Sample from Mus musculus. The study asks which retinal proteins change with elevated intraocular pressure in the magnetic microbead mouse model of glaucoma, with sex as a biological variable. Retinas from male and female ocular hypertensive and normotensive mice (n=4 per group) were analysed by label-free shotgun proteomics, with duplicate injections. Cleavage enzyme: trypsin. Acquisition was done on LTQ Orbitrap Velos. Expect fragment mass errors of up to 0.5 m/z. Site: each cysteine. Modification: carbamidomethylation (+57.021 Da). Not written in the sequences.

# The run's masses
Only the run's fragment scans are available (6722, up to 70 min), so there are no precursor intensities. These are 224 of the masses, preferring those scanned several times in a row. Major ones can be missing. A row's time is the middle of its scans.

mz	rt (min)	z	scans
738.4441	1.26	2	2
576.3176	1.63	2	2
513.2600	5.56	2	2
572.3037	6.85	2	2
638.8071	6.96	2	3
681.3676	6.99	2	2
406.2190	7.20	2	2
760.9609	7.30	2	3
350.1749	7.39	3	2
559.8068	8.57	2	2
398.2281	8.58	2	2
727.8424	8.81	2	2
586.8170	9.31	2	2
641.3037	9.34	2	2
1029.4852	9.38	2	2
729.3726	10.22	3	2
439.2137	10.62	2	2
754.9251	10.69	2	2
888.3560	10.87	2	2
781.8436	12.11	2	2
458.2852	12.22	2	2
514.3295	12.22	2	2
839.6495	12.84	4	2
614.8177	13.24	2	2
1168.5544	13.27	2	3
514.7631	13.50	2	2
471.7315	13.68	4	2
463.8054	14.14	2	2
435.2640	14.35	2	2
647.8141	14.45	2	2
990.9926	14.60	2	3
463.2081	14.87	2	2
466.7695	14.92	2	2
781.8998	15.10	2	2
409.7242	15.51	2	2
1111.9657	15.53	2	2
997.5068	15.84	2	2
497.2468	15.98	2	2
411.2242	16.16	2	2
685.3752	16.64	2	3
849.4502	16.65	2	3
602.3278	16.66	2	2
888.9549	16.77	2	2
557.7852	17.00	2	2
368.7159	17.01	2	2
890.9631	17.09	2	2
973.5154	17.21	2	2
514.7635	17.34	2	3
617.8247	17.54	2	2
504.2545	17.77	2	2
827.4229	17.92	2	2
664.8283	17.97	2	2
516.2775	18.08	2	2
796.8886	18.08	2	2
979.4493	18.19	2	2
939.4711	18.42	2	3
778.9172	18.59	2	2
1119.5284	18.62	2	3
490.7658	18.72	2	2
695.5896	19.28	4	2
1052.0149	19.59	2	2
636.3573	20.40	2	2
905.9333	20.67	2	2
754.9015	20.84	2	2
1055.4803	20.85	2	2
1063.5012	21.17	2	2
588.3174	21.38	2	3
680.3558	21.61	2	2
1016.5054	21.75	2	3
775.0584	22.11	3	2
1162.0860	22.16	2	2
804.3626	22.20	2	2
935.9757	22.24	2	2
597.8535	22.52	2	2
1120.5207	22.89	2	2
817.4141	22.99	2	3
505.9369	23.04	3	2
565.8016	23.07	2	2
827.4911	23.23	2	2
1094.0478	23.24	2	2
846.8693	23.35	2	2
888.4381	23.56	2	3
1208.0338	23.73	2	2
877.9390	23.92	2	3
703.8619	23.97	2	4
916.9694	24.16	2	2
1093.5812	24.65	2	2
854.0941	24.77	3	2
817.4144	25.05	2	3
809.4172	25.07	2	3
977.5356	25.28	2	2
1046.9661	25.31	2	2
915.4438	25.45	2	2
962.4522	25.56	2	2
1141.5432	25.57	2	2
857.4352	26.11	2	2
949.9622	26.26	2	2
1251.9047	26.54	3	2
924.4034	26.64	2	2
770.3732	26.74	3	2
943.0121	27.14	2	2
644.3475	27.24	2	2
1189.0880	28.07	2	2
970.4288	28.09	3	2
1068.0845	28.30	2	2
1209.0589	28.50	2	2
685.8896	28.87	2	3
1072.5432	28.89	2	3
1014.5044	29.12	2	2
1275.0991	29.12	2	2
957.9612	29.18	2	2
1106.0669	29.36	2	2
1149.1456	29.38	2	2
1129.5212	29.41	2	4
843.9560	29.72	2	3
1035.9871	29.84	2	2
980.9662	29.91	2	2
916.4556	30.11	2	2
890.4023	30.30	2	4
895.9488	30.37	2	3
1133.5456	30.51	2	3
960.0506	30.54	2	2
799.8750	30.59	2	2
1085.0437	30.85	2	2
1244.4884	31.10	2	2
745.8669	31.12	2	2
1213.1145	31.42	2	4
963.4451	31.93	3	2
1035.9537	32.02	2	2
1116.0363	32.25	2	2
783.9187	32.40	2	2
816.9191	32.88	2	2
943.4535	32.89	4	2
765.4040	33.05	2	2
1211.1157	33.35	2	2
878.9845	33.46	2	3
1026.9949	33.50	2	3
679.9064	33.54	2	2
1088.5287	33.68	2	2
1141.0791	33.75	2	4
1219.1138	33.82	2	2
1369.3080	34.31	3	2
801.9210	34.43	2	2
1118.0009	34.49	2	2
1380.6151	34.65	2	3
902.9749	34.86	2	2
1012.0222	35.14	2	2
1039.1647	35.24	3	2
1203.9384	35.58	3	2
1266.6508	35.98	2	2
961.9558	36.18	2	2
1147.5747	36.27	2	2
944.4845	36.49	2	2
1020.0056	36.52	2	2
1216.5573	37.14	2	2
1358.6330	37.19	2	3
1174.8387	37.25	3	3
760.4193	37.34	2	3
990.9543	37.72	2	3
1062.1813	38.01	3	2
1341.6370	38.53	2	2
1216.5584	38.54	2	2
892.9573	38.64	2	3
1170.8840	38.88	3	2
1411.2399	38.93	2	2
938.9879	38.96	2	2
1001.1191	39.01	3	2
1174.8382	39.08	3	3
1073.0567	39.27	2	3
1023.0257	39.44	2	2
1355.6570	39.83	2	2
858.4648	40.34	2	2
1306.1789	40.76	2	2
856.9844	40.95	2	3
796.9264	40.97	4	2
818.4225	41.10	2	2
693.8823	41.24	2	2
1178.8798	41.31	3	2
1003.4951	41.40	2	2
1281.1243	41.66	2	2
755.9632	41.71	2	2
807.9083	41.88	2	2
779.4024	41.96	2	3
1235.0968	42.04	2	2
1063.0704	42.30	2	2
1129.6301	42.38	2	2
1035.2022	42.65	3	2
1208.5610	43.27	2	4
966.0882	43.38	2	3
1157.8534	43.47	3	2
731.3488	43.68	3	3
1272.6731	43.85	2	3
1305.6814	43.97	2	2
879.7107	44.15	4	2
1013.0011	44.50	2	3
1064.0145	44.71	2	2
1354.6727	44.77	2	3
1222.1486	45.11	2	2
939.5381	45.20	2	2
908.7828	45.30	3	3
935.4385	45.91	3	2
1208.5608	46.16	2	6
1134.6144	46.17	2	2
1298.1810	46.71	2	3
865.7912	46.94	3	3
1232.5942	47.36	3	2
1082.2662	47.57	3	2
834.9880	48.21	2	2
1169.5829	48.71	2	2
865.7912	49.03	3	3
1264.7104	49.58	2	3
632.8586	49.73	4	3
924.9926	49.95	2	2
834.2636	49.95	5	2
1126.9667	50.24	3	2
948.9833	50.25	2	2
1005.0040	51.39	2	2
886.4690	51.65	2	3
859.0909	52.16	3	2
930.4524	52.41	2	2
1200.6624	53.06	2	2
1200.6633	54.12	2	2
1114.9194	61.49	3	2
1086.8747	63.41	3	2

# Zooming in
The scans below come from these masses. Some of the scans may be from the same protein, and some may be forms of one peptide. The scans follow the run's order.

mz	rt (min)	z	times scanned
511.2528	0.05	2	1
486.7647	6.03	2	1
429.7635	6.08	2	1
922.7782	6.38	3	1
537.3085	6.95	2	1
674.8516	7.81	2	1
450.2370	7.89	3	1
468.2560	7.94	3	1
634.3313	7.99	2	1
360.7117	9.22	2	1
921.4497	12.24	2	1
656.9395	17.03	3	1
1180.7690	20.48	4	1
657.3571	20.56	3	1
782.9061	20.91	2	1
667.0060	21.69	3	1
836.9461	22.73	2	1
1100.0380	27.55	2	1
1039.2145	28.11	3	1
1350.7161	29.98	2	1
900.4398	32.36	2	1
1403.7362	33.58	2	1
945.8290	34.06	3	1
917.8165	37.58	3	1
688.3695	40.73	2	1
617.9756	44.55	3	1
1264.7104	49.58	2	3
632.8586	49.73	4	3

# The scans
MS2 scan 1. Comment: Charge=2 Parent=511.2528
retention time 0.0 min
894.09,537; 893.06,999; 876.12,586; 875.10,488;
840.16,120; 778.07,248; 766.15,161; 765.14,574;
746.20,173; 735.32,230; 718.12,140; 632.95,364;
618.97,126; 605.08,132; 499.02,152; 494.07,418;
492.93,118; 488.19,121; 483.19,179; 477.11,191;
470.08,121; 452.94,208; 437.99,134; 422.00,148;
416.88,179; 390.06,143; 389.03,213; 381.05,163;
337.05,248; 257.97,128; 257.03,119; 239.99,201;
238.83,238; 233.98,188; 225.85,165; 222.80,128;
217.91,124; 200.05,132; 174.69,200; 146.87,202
Putative peptide: KQCSELEK
Confidence in the match: 0.99
Peak labels: {"146.87": "y1", "238.83": "b2-H2O", "257.03": "b2", "257.97": "y2-H2O", "389.03": "y3 or a3", "416.88": "b3", "437.99": "b7²⁺ or y7-H2O²⁺", "605.08": "y5", "632.95": "b5", "746.20": "b6", "765.14": "y6", "766.15": "y6 M+1", "875.10": "b7", "876.12": "y7-NH3", "893.06": "y7", "894.09": "y7 M+1"}

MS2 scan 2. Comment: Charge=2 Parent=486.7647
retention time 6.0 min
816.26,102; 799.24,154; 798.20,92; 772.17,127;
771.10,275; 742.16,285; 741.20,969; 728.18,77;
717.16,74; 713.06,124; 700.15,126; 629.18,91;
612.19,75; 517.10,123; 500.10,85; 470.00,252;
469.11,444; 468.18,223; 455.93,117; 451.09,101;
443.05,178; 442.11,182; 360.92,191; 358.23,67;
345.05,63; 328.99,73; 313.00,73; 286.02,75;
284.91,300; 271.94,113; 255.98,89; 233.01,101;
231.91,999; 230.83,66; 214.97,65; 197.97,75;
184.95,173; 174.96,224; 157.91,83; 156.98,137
Putative peptide: LAAAEREGR
Confidence in the match: 0.99
Peak labels: {"156.98": "a2", "174.96": "y1", "184.95": "b2", "214.97": "y2-NH3", "231.91": "y2", "255.98": "b3", "360.92": "y3", "455.93": "b5", "500.10": "y4-NH3", "517.10": "y4", "612.19": "b6", "700.15": "y6-NH3", "717.16": "y6", "741.20": "b7", "742.16": "b7 M+1", "798.20": "b8"}

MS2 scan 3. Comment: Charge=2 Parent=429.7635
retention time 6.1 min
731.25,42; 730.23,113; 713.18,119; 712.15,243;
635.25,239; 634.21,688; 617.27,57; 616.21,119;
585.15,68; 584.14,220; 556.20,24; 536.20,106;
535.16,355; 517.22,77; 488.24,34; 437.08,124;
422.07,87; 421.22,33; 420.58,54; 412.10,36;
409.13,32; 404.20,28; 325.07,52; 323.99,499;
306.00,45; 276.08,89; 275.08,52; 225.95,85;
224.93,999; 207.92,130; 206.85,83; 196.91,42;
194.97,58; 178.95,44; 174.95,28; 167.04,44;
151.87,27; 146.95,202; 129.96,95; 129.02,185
Putative peptide: SHVIFKK
Confidence in the match: 0.99
Peak labels: {"129.02": "y1-H2O", "146.95": "y1", "196.91": "a2", "206.85": "b2-H2O", "207.92": "b2-NH3", "224.93": "b2", "275.08": "y2", "306.00": "b3-H2O", "323.99": "b3", "409.13": "a4", "420.58": "prec-H2O²⁺", "422.07": "y3", "437.08": "b4", "517.22": "y4-H2O", "535.16": "y4", "536.20": "y4 M+1", "556.20": "a5", "584.14": "b5", "585.15": "b5 M+1", "616.21": "y5-H2O", "634.21": "y5", "635.25": "y5 M+1", "712.15": "b6", "713.18": "b6 M+1"}

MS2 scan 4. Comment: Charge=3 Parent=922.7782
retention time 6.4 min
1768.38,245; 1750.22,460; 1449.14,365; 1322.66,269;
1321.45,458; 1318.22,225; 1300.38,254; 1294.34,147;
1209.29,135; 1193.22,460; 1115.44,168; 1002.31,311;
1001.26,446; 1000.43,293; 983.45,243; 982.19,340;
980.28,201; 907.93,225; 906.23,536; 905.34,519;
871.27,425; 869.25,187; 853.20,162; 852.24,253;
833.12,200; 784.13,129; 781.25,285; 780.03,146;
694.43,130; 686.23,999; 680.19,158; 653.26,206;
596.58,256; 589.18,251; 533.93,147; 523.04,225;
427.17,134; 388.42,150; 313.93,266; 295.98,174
Putative peptide: QGKPEEEAKPDEQGQDEGKPEKQGK
Confidence in the match: 0.90
Peak labels: {"295.98": "b3-H2O", "313.93": "b3", "523.04": "b5-NH3", "589.18": "y5", "686.23": "y6", "780.03": "y21-H2O³⁺ or b7-H2O", "781.25": "b7-NH3", "852.24": "b8-NH3", "853.20": "b8-NH3 M+1", "869.25": "b8", "871.27": "y8", "980.28": "b9-NH3", "983.45": "y9-NH3", "1000.43": "y9", "1115.44": "y10", "1300.38": "y12"}

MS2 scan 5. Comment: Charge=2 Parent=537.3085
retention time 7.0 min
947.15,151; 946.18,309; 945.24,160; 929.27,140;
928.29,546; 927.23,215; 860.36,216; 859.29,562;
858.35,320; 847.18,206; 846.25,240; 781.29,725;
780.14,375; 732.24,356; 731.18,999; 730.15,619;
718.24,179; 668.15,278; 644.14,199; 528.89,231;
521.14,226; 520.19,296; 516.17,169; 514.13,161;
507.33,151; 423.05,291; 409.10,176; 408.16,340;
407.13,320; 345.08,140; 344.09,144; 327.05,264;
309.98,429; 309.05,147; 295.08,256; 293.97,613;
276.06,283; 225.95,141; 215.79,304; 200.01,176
Putative peptide: TNKSHVIFK
Confidence in the match: 0.98
Peak labels: {"215.79": "b2", "293.97": "y2", "327.05": "b3-NH3", "344.09": "b3", "407.13": "y3", "528.89": "prec-NH3²⁺", "730.15": "y6", "780.14": "b7", "858.35": "y7", "927.23": "b8"}

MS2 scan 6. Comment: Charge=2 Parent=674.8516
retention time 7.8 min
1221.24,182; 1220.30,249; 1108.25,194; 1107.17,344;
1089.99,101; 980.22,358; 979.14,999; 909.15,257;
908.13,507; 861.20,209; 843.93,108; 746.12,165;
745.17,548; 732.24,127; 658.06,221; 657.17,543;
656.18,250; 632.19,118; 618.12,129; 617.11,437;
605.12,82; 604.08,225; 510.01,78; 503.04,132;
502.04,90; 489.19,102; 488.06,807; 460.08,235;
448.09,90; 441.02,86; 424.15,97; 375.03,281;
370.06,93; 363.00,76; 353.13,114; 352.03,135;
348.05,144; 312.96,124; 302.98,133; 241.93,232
Putative peptide: KLQAYQEGQQR
Confidence in the match: 0.99
Peak labels: {"241.93": "b2", "302.98": "y2", "352.03": "b3-H2O", "370.06": "b3", "424.15": "b4-NH3", "441.02": "b4", "488.06": "y4", "489.19": "y4 M+1", "604.08": "b5", "605.12": "b5 M+1", "617.11": "y5", "618.12": "y5 M+1", "732.24": "b6", "745.17": "y6", "746.12": "y6 M+1", "861.20": "b7", "908.13": "y7", "909.15": "y7 M+1", "979.14": "y8", "980.22": "y8 M+1", "1107.17": "y9", "1108.25": "y9 M+1", "1220.30": "y10", "1221.24": "y10 M+1"}

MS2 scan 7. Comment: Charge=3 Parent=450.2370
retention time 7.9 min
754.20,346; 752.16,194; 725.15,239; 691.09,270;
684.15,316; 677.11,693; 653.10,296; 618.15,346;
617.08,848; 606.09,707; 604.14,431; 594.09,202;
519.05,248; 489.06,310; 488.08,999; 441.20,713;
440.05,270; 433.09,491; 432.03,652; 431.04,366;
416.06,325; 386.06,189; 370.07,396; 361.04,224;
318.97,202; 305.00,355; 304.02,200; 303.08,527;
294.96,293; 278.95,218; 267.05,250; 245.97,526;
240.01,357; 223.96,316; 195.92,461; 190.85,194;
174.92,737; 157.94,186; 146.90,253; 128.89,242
The same neutral mass as scan 6, at another charge and at about the same time. The peaks in common include scan 6's b3, b4, b5, y2, y4 and y5.
Putative peptide: KLQAYQEGQQR
Confidence in the match: 0.99
Peak labels: {"157.94": "y1-NH3", "174.92": "y1", "223.96": "b2-H2O", "303.08": "y2", "370.07": "b3", "431.04": "y3", "441.20": "b4", "488.08": "y4", "489.06": "y4 M+1", "604.14": "b5", "617.08": "y5", "618.15": "y5 M+1"}

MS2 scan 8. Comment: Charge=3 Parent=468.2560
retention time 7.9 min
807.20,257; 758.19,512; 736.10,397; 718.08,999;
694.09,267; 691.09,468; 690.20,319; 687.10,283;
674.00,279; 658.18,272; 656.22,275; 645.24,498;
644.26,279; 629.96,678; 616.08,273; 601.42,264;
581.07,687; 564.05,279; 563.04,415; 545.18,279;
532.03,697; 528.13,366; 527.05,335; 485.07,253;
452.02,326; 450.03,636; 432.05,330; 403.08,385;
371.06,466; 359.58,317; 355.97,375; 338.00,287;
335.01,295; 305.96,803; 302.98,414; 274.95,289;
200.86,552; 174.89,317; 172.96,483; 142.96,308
Putative peptide: AESKAEAALEKQK
Confidence in the match: 0.99
Peak labels: {"172.96": "a2", "200.86": "b2", "274.95": "y2", "335.01": "b7-H2O²⁺", "403.08": "y3", "485.07": "y9-H2O²⁺", "532.03": "y4", "616.08": "b6", "645.24": "y5", "687.10": "b7", "758.19": "b8"}

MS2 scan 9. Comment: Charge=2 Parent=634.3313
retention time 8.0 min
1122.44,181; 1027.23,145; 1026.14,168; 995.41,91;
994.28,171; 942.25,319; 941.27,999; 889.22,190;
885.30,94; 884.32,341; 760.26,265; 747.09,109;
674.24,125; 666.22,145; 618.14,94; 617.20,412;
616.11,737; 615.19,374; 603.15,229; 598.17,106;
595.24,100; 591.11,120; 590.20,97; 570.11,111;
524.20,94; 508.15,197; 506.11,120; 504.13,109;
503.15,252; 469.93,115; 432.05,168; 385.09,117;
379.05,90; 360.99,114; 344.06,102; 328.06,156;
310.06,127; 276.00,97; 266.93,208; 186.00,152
Putative peptide: LQHEKEAAWR
Confidence in the match: 0.99
Peak labels: {"344.06": "y2-NH3", "360.99": "y2 or b3-H2O", "379.05": "b3", "432.05": "y3", "503.15": "y4", "504.13": "y4 M+1", "508.15": "b4", "615.19": "y5-NH3", "760.26": "y6", "889.22": "y7"}

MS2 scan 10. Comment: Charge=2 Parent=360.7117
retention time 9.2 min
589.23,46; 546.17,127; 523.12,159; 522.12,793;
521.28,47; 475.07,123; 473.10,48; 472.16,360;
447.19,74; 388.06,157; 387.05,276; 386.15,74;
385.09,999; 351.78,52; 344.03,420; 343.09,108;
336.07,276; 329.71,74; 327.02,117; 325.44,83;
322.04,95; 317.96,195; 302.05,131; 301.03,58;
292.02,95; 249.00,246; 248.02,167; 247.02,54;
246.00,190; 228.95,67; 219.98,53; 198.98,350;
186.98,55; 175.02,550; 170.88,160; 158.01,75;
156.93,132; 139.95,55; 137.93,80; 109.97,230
Putative peptide: none found

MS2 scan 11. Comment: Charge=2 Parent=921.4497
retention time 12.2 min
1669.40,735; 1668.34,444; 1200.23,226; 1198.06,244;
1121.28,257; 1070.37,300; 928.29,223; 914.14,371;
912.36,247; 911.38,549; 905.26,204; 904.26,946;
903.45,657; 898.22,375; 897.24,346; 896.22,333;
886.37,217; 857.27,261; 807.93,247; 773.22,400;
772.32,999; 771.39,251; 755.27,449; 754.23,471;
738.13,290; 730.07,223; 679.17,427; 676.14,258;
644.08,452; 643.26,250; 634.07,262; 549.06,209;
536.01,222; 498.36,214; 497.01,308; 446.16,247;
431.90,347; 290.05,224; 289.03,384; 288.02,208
Putative peptide: ALSTCEHDRQVLQER
Confidence in the match: 0.90
Peak labels: {"431.90": "y3", "634.07": "a6", "644.08": "y5 or b6-H2O", "772.32": "y6", "773.22": "y6 M+1", "886.37": "y14²⁺ or a8", "896.22": "b8-H2O", "914.14": "b8", "928.29": "y7", "1070.37": "b9", "1198.06": "b10"}

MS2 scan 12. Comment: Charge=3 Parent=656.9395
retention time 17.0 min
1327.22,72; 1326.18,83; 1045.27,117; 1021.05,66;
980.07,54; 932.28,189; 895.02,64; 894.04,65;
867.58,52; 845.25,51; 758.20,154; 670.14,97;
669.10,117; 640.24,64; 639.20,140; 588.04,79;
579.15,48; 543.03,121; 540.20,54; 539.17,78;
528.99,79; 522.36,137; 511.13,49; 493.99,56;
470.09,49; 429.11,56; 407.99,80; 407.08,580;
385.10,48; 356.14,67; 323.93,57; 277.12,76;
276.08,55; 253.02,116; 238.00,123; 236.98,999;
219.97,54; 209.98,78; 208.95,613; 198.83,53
Putative peptide: HVSSEEMMRECADMTR
Confidence in the match: 0.90
Peak labels: {"208.95": "a2", "236.98": "b2", "276.08": "y2", "323.93": "b3", "407.08": "y3", "407.99": "y3 M+1", "522.36": "y4", "669.10": "b6"}

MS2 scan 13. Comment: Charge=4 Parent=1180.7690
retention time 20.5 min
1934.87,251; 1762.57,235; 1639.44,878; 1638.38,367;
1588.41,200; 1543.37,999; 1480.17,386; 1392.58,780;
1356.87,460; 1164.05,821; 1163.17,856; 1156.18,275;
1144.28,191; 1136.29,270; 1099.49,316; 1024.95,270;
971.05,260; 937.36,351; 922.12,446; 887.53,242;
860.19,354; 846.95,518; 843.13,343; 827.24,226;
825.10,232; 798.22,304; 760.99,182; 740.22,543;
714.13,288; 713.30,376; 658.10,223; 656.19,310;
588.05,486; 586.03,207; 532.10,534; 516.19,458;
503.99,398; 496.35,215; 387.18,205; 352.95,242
Putative peptide: unknown

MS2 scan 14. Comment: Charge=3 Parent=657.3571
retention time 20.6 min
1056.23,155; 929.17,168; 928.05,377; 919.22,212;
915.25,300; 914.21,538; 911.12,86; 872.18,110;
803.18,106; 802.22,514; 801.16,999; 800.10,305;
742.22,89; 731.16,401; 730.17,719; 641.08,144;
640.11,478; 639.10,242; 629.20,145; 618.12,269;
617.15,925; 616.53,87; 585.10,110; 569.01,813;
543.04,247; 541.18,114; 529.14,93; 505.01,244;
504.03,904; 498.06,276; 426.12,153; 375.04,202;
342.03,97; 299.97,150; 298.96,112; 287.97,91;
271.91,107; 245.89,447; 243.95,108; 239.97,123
Putative peptide: LANEDKEQKLALLEEAR
Confidence in the match: 0.99
Peak labels: {"245.89": "y2", "271.91": "b5²⁺", "298.96": "b3", "375.04": "y3", "504.03": "y4", "505.01": "y4 M+1", "529.14": "b9²⁺", "543.04": "b5", "585.10": "b10²⁺", "617.15": "y5", "618.12": "y5 M+1", "730.17": "y6", "731.16": "y6 M+1", "800.10": "b7", "801.16": "y7", "802.22": "y7 M+1", "911.12": "b8-NH3", "914.21": "y8", "915.25": "y8 M+1", "1056.23": "b9"}

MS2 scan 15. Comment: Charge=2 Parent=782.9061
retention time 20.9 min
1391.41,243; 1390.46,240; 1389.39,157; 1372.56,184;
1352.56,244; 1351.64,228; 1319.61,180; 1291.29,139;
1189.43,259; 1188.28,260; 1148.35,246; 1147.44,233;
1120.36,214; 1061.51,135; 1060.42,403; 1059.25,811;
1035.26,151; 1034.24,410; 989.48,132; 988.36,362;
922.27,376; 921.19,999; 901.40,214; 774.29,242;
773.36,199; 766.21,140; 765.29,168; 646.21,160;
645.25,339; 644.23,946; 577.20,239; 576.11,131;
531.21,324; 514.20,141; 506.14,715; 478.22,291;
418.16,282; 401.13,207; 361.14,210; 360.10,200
Putative peptide: GRYEASQELLGSVR
Confidence in the match: 0.99
Peak labels: {"360.10": "b3-NH3", "361.14": "y3", "401.13": "y4-NH3", "418.16": "y4", "478.22": "a4", "506.14": "b4", "514.20": "y5-NH3", "531.21": "y5", "577.20": "b5", "644.23": "y6", "645.25": "y6 M+1", "773.36": "y7", "901.40": "y8", "921.19": "b8", "922.27": "b8 M+1", "988.36": "y9", "989.48": "y9 M+1", "1034.24": "b9", "1035.26": "b9 M+1", "1059.25": "y10", "1060.42": "y10 M+1", "1147.44": "b10", "1188.28": "y11", "1291.29": "b12", "1351.64": "y12", "1372.56": "b13-H2O", "1390.46": "b13", "1391.41": "b13 M+1"}

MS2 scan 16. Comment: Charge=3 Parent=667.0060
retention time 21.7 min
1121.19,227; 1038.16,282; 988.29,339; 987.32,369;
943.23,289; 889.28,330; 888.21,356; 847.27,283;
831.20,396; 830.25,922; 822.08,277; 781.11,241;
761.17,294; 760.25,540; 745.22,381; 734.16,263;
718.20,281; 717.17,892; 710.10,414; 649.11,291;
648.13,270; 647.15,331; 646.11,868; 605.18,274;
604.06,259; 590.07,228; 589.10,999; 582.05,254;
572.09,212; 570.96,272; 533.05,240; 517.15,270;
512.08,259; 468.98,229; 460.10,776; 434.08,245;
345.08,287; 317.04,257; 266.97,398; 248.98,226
Putative peptide: HEDTNLASSTIIKEGIDR
Confidence in the match: 0.90
Peak labels: {"248.98": "b2-H2O", "266.97": "b2", "460.10": "y4", "468.98": "b9-H2O²⁺", "533.05": "b15³⁺", "589.10": "y5", "590.07": "y5 M+1", "710.10": "b6", "717.17": "y6", "718.20": "y6 M+1", "781.11": "b7", "830.25": "y7", "831.20": "y7 M+1", "943.23": "y8"}

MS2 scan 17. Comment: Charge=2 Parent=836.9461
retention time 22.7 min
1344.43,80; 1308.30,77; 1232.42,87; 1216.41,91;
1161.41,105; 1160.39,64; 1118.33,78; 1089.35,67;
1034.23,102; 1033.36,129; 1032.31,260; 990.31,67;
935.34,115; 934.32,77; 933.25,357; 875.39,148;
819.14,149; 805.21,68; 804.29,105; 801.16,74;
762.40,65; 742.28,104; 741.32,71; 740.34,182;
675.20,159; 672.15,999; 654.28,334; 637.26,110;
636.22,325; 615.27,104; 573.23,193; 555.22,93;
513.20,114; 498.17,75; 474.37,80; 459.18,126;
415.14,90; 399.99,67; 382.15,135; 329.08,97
Putative peptide: LSGALAKVEESEGNLR
Confidence in the match: 0.99
Peak labels: {"329.08": "b4", "459.18": "y4", "513.20": "b6", "636.22": "b13²⁺", "675.20": "y6", "740.34": "b8", "741.32": "b8 M+1", "804.29": "y7", "805.21": "y7 M+1", "933.25": "y8", "934.32": "y8 M+1", "1032.31": "y9", "1033.36": "y9 M+1", "1160.39": "y10"}

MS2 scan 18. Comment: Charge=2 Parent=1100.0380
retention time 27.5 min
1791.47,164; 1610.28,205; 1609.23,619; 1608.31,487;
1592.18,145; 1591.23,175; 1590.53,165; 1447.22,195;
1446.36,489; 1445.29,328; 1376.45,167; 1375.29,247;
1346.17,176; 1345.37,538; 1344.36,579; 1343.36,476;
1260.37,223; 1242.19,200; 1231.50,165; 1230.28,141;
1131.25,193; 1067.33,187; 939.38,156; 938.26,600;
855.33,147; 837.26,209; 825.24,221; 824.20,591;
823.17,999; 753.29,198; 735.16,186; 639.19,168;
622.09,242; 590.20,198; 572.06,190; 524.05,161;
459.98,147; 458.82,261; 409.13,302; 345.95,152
Putative peptide: unknown

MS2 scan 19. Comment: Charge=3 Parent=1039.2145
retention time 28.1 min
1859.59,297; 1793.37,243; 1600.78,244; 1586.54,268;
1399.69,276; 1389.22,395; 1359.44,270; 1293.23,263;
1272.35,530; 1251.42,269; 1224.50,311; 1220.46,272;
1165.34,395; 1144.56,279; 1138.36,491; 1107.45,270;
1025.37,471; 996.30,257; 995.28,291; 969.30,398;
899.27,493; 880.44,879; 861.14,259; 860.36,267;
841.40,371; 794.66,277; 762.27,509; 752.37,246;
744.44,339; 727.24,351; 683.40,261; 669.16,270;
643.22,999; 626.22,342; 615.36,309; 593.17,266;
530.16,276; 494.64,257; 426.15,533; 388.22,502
Putative peptide: SKVQSLTDALTQSSASLSSTQDKNLHLQK
Confidence in the match: 0.90
Peak labels: {"388.22": "y3", "426.15": "b4-NH3", "530.16": "b5", "615.36": "y17³⁺", "626.22": "b6-NH3", "643.22": "b6", "727.24": "b7-NH3", "744.44": "b7", "752.37": "y6", "841.40": "b8-H2O", "880.44": "y7", "995.28": "y8", "1025.37": "b10-H2O", "1144.56": "b11", "1224.50": "y10", "1272.35": "b12", "1359.44": "b13", "1586.54": "b16-H2O"}

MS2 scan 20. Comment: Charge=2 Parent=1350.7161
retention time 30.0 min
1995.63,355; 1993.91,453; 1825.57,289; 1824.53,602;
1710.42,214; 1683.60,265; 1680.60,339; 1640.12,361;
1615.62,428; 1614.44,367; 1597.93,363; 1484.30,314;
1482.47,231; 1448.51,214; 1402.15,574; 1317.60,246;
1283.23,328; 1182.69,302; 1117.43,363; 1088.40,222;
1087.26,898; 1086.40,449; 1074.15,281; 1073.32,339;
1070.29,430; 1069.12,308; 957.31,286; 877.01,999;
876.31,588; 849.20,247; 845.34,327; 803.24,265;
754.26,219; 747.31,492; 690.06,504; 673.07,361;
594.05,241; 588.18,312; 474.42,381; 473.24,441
Putative peptide: EIYFHGEPIPVTVTVTNNTDKVVK
Confidence in the match: 0.90
Peak labels: {"473.24": "y4", "588.18": "y5", "690.06": "b5", "747.31": "b6", "803.24": "y7", "876.31": "b7", "1086.40": "b9", "1117.43": "y10", "1317.60": "y12", "1482.47": "b13", "1614.44": "y15", "1615.62": "y15 M+1", "1993.91": "b18-H2O or y19-NH3"}

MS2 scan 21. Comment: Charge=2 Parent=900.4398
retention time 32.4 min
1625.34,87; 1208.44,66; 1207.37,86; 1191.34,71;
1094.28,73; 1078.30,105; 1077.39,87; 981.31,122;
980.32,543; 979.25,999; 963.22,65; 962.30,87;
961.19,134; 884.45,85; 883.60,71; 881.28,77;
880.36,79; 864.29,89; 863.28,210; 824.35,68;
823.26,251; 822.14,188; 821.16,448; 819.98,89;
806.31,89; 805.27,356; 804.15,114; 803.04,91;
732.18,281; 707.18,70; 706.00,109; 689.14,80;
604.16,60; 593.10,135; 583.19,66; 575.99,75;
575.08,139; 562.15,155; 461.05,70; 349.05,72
Putative peptide: YGQEDIDVMGLTFRR
Confidence in the match: 0.90
Peak labels: {"349.05": "b3", "562.15": "y4-NH3", "575.08": "b5-H2O", "593.10": "b5", "604.16": "y10²⁺", "689.14": "b6-NH3", "706.00": "b6", "732.18": "y6-NH3", "803.04": "b7-H2O", "804.15": "b7-NH3 or b14-H2O²⁺", "821.16": "b7", "822.14": "b7 M+1", "863.28": "y7-NH3", "864.29": "y7-NH3 M+1", "880.36": "y7", "961.19": "y8-H2O", "962.30": "y8-H2O M+1", "979.25": "y8", "980.32": "y8 M+1", "1077.39": "y9-NH3", "1094.28": "y9", "1207.37": "y10", "1208.44": "y10 M+1", "1625.34": "b14"}

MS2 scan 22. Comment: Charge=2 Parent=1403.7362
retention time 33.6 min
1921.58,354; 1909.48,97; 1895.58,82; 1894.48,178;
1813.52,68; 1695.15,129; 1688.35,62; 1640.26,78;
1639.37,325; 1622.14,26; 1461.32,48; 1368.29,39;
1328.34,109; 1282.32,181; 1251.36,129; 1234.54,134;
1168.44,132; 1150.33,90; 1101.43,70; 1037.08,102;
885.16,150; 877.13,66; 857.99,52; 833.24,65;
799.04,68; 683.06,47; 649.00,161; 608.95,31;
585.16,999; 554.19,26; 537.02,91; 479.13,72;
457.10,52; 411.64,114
Putative peptide: RDYVDHVSQVEPVDGVVLVDPELVK
Confidence in the match: 0.90
Peak labels: {"585.16": "y5", "649.00": "b5", "683.06": "y6-NH3", "799.04": "y7", "885.16": "b7", "1150.33": "y11-NH3", "1282.32": "y12", "1328.34": "b11", "1639.37": "b14", "1640.26": "b14 M+1", "1894.48": "b17", "1895.58": "b17 M+1", "1921.58": "y18"}

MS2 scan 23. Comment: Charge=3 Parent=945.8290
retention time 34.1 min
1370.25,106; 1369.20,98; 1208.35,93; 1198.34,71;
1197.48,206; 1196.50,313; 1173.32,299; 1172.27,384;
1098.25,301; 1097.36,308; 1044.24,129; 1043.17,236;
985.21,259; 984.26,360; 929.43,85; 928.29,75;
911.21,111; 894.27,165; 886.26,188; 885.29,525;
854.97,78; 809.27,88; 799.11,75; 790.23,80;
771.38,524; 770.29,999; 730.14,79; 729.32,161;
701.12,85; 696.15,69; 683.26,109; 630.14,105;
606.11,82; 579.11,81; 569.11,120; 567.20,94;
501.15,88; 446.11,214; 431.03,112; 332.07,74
Putative peptide: DYVDHVSQVEPVDGVVLVDPELVKGK
Confidence in the match: 0.90
Peak labels: {"332.07": "y3", "431.03": "y4", "630.14": "b5", "701.12": "a6", "729.32": "b6", "730.14": "b6 M+1", "770.29": "y7", "771.38": "y7 M+1", "799.11": "b7-NH3", "885.29": "y8", "886.26": "y8 M+1", "984.26": "y9", "985.21": "y9 M+1", "1043.17": "b9", "1044.24": "b9 M+1", "1097.36": "y10", "1172.27": "b10 or y22²⁺", "1196.50": "y11", "1197.48": "y11 M+1"}

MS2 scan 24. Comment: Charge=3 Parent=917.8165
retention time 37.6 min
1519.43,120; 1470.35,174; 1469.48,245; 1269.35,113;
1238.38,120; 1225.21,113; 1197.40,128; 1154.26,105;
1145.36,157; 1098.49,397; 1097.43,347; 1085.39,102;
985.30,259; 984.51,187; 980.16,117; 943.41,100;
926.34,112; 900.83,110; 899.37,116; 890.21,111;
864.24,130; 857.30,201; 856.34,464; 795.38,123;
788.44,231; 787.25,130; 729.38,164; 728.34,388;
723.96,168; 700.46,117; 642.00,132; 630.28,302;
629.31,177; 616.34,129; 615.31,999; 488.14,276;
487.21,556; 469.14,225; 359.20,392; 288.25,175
Putative peptide: GELASLELQRGDAEGQLQQLQQALR
Confidence in the match: 0.99
Peak labels: {"288.25": "y2", "359.20": "y3", "469.14": "y4-H2O", "487.21": "y4", "615.31": "y5", "616.34": "y5 M+1", "642.00": "y11²⁺", "700.46": "b7", "728.34": "y6", "729.38": "y6 M+1", "795.38": "b8-H2O", "856.34": "y7", "857.30": "y7 M+1", "984.51": "y8", "1097.43": "y9 or b10", "1197.40": "b22²⁺", "1269.35": "b12", "1469.48": "b14", "1470.35": "b14 M+1"}

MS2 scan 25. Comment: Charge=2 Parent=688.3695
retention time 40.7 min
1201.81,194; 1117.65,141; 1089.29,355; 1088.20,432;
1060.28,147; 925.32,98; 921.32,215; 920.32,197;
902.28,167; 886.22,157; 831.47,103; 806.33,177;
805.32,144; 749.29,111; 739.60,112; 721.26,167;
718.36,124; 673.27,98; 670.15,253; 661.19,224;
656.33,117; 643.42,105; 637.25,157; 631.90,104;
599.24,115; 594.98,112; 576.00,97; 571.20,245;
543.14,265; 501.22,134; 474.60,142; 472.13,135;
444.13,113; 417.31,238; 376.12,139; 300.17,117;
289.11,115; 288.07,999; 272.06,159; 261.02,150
Putative peptide: DALRDFLQELR
Confidence in the match: 0.99
Peak labels: {"272.06": "a3", "288.07": "y2", "300.17": "b3", "543.14": "a5", "571.20": "b5", "718.36": "b6", "805.32": "y6", "920.32": "y7"}

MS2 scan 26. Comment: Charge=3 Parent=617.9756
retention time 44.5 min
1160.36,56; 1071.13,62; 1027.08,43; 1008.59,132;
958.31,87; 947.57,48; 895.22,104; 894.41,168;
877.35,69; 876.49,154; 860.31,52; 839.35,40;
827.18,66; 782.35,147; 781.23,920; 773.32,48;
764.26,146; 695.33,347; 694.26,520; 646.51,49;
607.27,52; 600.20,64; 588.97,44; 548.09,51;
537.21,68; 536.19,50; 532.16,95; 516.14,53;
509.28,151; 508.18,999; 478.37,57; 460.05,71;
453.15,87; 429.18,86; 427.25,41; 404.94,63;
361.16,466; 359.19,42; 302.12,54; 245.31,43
Putative peptide: VNRPSSWMLSWFWR
Confidence in the match: 0.99
Peak labels: {"361.16": "y2", "508.18": "y3", "509.28": "y3 M+1", "537.21": "b5-NH3", "694.26": "y4", "764.26": "y5-NH3", "781.23": "y5", "782.35": "y5 M+1", "827.18": "b7", "839.35": "b13²⁺", "876.49": "y6-H2O or y13²⁺", "894.41": "y6", "895.22": "y6 M+1", "958.31": "b8"}

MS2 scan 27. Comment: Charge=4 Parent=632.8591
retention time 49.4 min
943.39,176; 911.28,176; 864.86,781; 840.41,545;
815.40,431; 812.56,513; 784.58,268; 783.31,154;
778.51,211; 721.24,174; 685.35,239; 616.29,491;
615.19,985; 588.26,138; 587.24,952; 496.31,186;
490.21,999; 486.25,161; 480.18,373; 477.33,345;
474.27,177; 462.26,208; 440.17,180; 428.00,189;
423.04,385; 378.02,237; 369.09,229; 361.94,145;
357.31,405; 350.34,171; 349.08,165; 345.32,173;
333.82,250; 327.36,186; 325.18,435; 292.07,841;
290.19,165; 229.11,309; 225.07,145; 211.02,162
Putative peptide: VQVYPPVGAMSVLTQLQESLLKK
Confidence in the match: 0.90
Peak labels: {"211.02": "b2-NH3", "327.36": "b3", "462.26": "a4", "490.21": "b4", "496.31": "y13³⁺", "587.24": "b5", "615.19": "b12²⁺", "783.31": "b7", "840.41": "b8", "911.28": "b9"}

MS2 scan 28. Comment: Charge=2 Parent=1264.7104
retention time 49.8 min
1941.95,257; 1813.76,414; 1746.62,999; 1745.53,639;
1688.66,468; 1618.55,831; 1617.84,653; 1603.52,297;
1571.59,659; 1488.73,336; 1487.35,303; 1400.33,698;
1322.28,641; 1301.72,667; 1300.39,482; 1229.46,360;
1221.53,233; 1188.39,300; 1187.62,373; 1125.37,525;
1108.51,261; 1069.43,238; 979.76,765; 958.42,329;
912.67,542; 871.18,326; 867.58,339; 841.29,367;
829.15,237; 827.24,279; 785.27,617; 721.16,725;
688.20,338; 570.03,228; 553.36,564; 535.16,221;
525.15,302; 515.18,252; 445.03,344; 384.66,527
Putative peptide: VQVYPPVGAMSVLTQLQESLLKK
Confidence in the match: 0.90
Peak labels: {"570.03": "b5-NH3", "827.24": "y7-H2O", "958.42": "y8", "1069.43": "y9-NH3", "1187.62": "y10", "1300.39": "y11", "1617.84": "y14", "1688.66": "y15", "1745.53": "y16", "1941.95": "y18"}

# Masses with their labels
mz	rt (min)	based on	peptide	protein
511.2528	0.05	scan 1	KQCSELEK	Crocc
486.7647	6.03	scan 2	LAAAEREGR	Crocc
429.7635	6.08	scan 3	SHVIFKK	Sag
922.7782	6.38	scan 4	QGKPEEEAKPDEQGQDEGKPEKQGK	Tceal3
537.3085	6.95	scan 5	TNKSHVIFK	Sag
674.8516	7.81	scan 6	KLQAYQEGQQR	Crocc
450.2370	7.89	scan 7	KLQAYQEGQQR	Crocc
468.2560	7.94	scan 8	AESKAEAALEKQK	Crocc
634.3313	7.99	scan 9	LQHEKEAAWR	Crocc
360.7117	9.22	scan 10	unlabelled	-
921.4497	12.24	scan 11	ALSTCEHDRQVLQER	Crocc
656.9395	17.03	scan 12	HVSSEEMMRECADMTR	Tceal3 (or a close relative)
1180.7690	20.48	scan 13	unlabelled	-
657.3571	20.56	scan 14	LANEDKEQKLALLEEAR	Crocc
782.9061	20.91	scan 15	GRYEASQELLGSVR	Crocc
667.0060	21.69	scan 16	HEDTNLASSTIIKEGIDR	Sag
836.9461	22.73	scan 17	LSGALAKVEESEGNLR	Crocc
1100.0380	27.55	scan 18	unlabelled	-
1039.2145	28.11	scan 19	SKVQSLTDALTQSSASLSSTQDKNLHLQK	Crocc
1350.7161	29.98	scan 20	EIYFHGEPIPVTVTVTNNTDKVVK	Sag
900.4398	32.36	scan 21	YGQEDIDVMGLTFRR	Sag
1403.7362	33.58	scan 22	RDYVDHVSQVEPVDGVVLVDPELVK	Sag
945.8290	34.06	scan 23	DYVDHVSQVEPVDGVVLVDPELVKGK	Sag
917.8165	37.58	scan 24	GELASLELQRGDAEGQLQQLQQALR	Crocc
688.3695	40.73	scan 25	DALRDFLQELR	Crocc
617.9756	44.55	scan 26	VNRPSSWMLSWFWR	Cngb1
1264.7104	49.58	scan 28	VQVYPPVGAMSVLTQLQESLLKK	Sag
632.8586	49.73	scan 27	VQVYPPVGAMSVLTQLQESLLKK	Sag

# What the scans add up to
- Scans 1, 2, 6, 7, 8, 9, 11, 14, 15, 17, 19, 24 and 25: 12 peptides of Rootletin (Crocc, Q8CJ40). These scans cover residues 160-170, 187-194, 351-363, 541-554, 886-894, 999-1008, 1239-1255, 1502-1512, 1703-1762 and 1789-1813 of its 2009 residues.
- Scans 3, 5, 16, 20, 21, 22, 23, 27 and 28: 8 peptides of S-arrestin (Sag, P20443). These scans cover residues 7-16, 30-56, 68-82, 89-111, 213-236 and 302-319 of its 403 residues.
- Scans 4 and 12: 2 peptides of Transcription elongation factor A protein-like 3 (Tceal3, Q8R0A5). These scans cover residues 46-70 and 132-147 of its 200 residues. 1 of the peptides could also come from a close relative.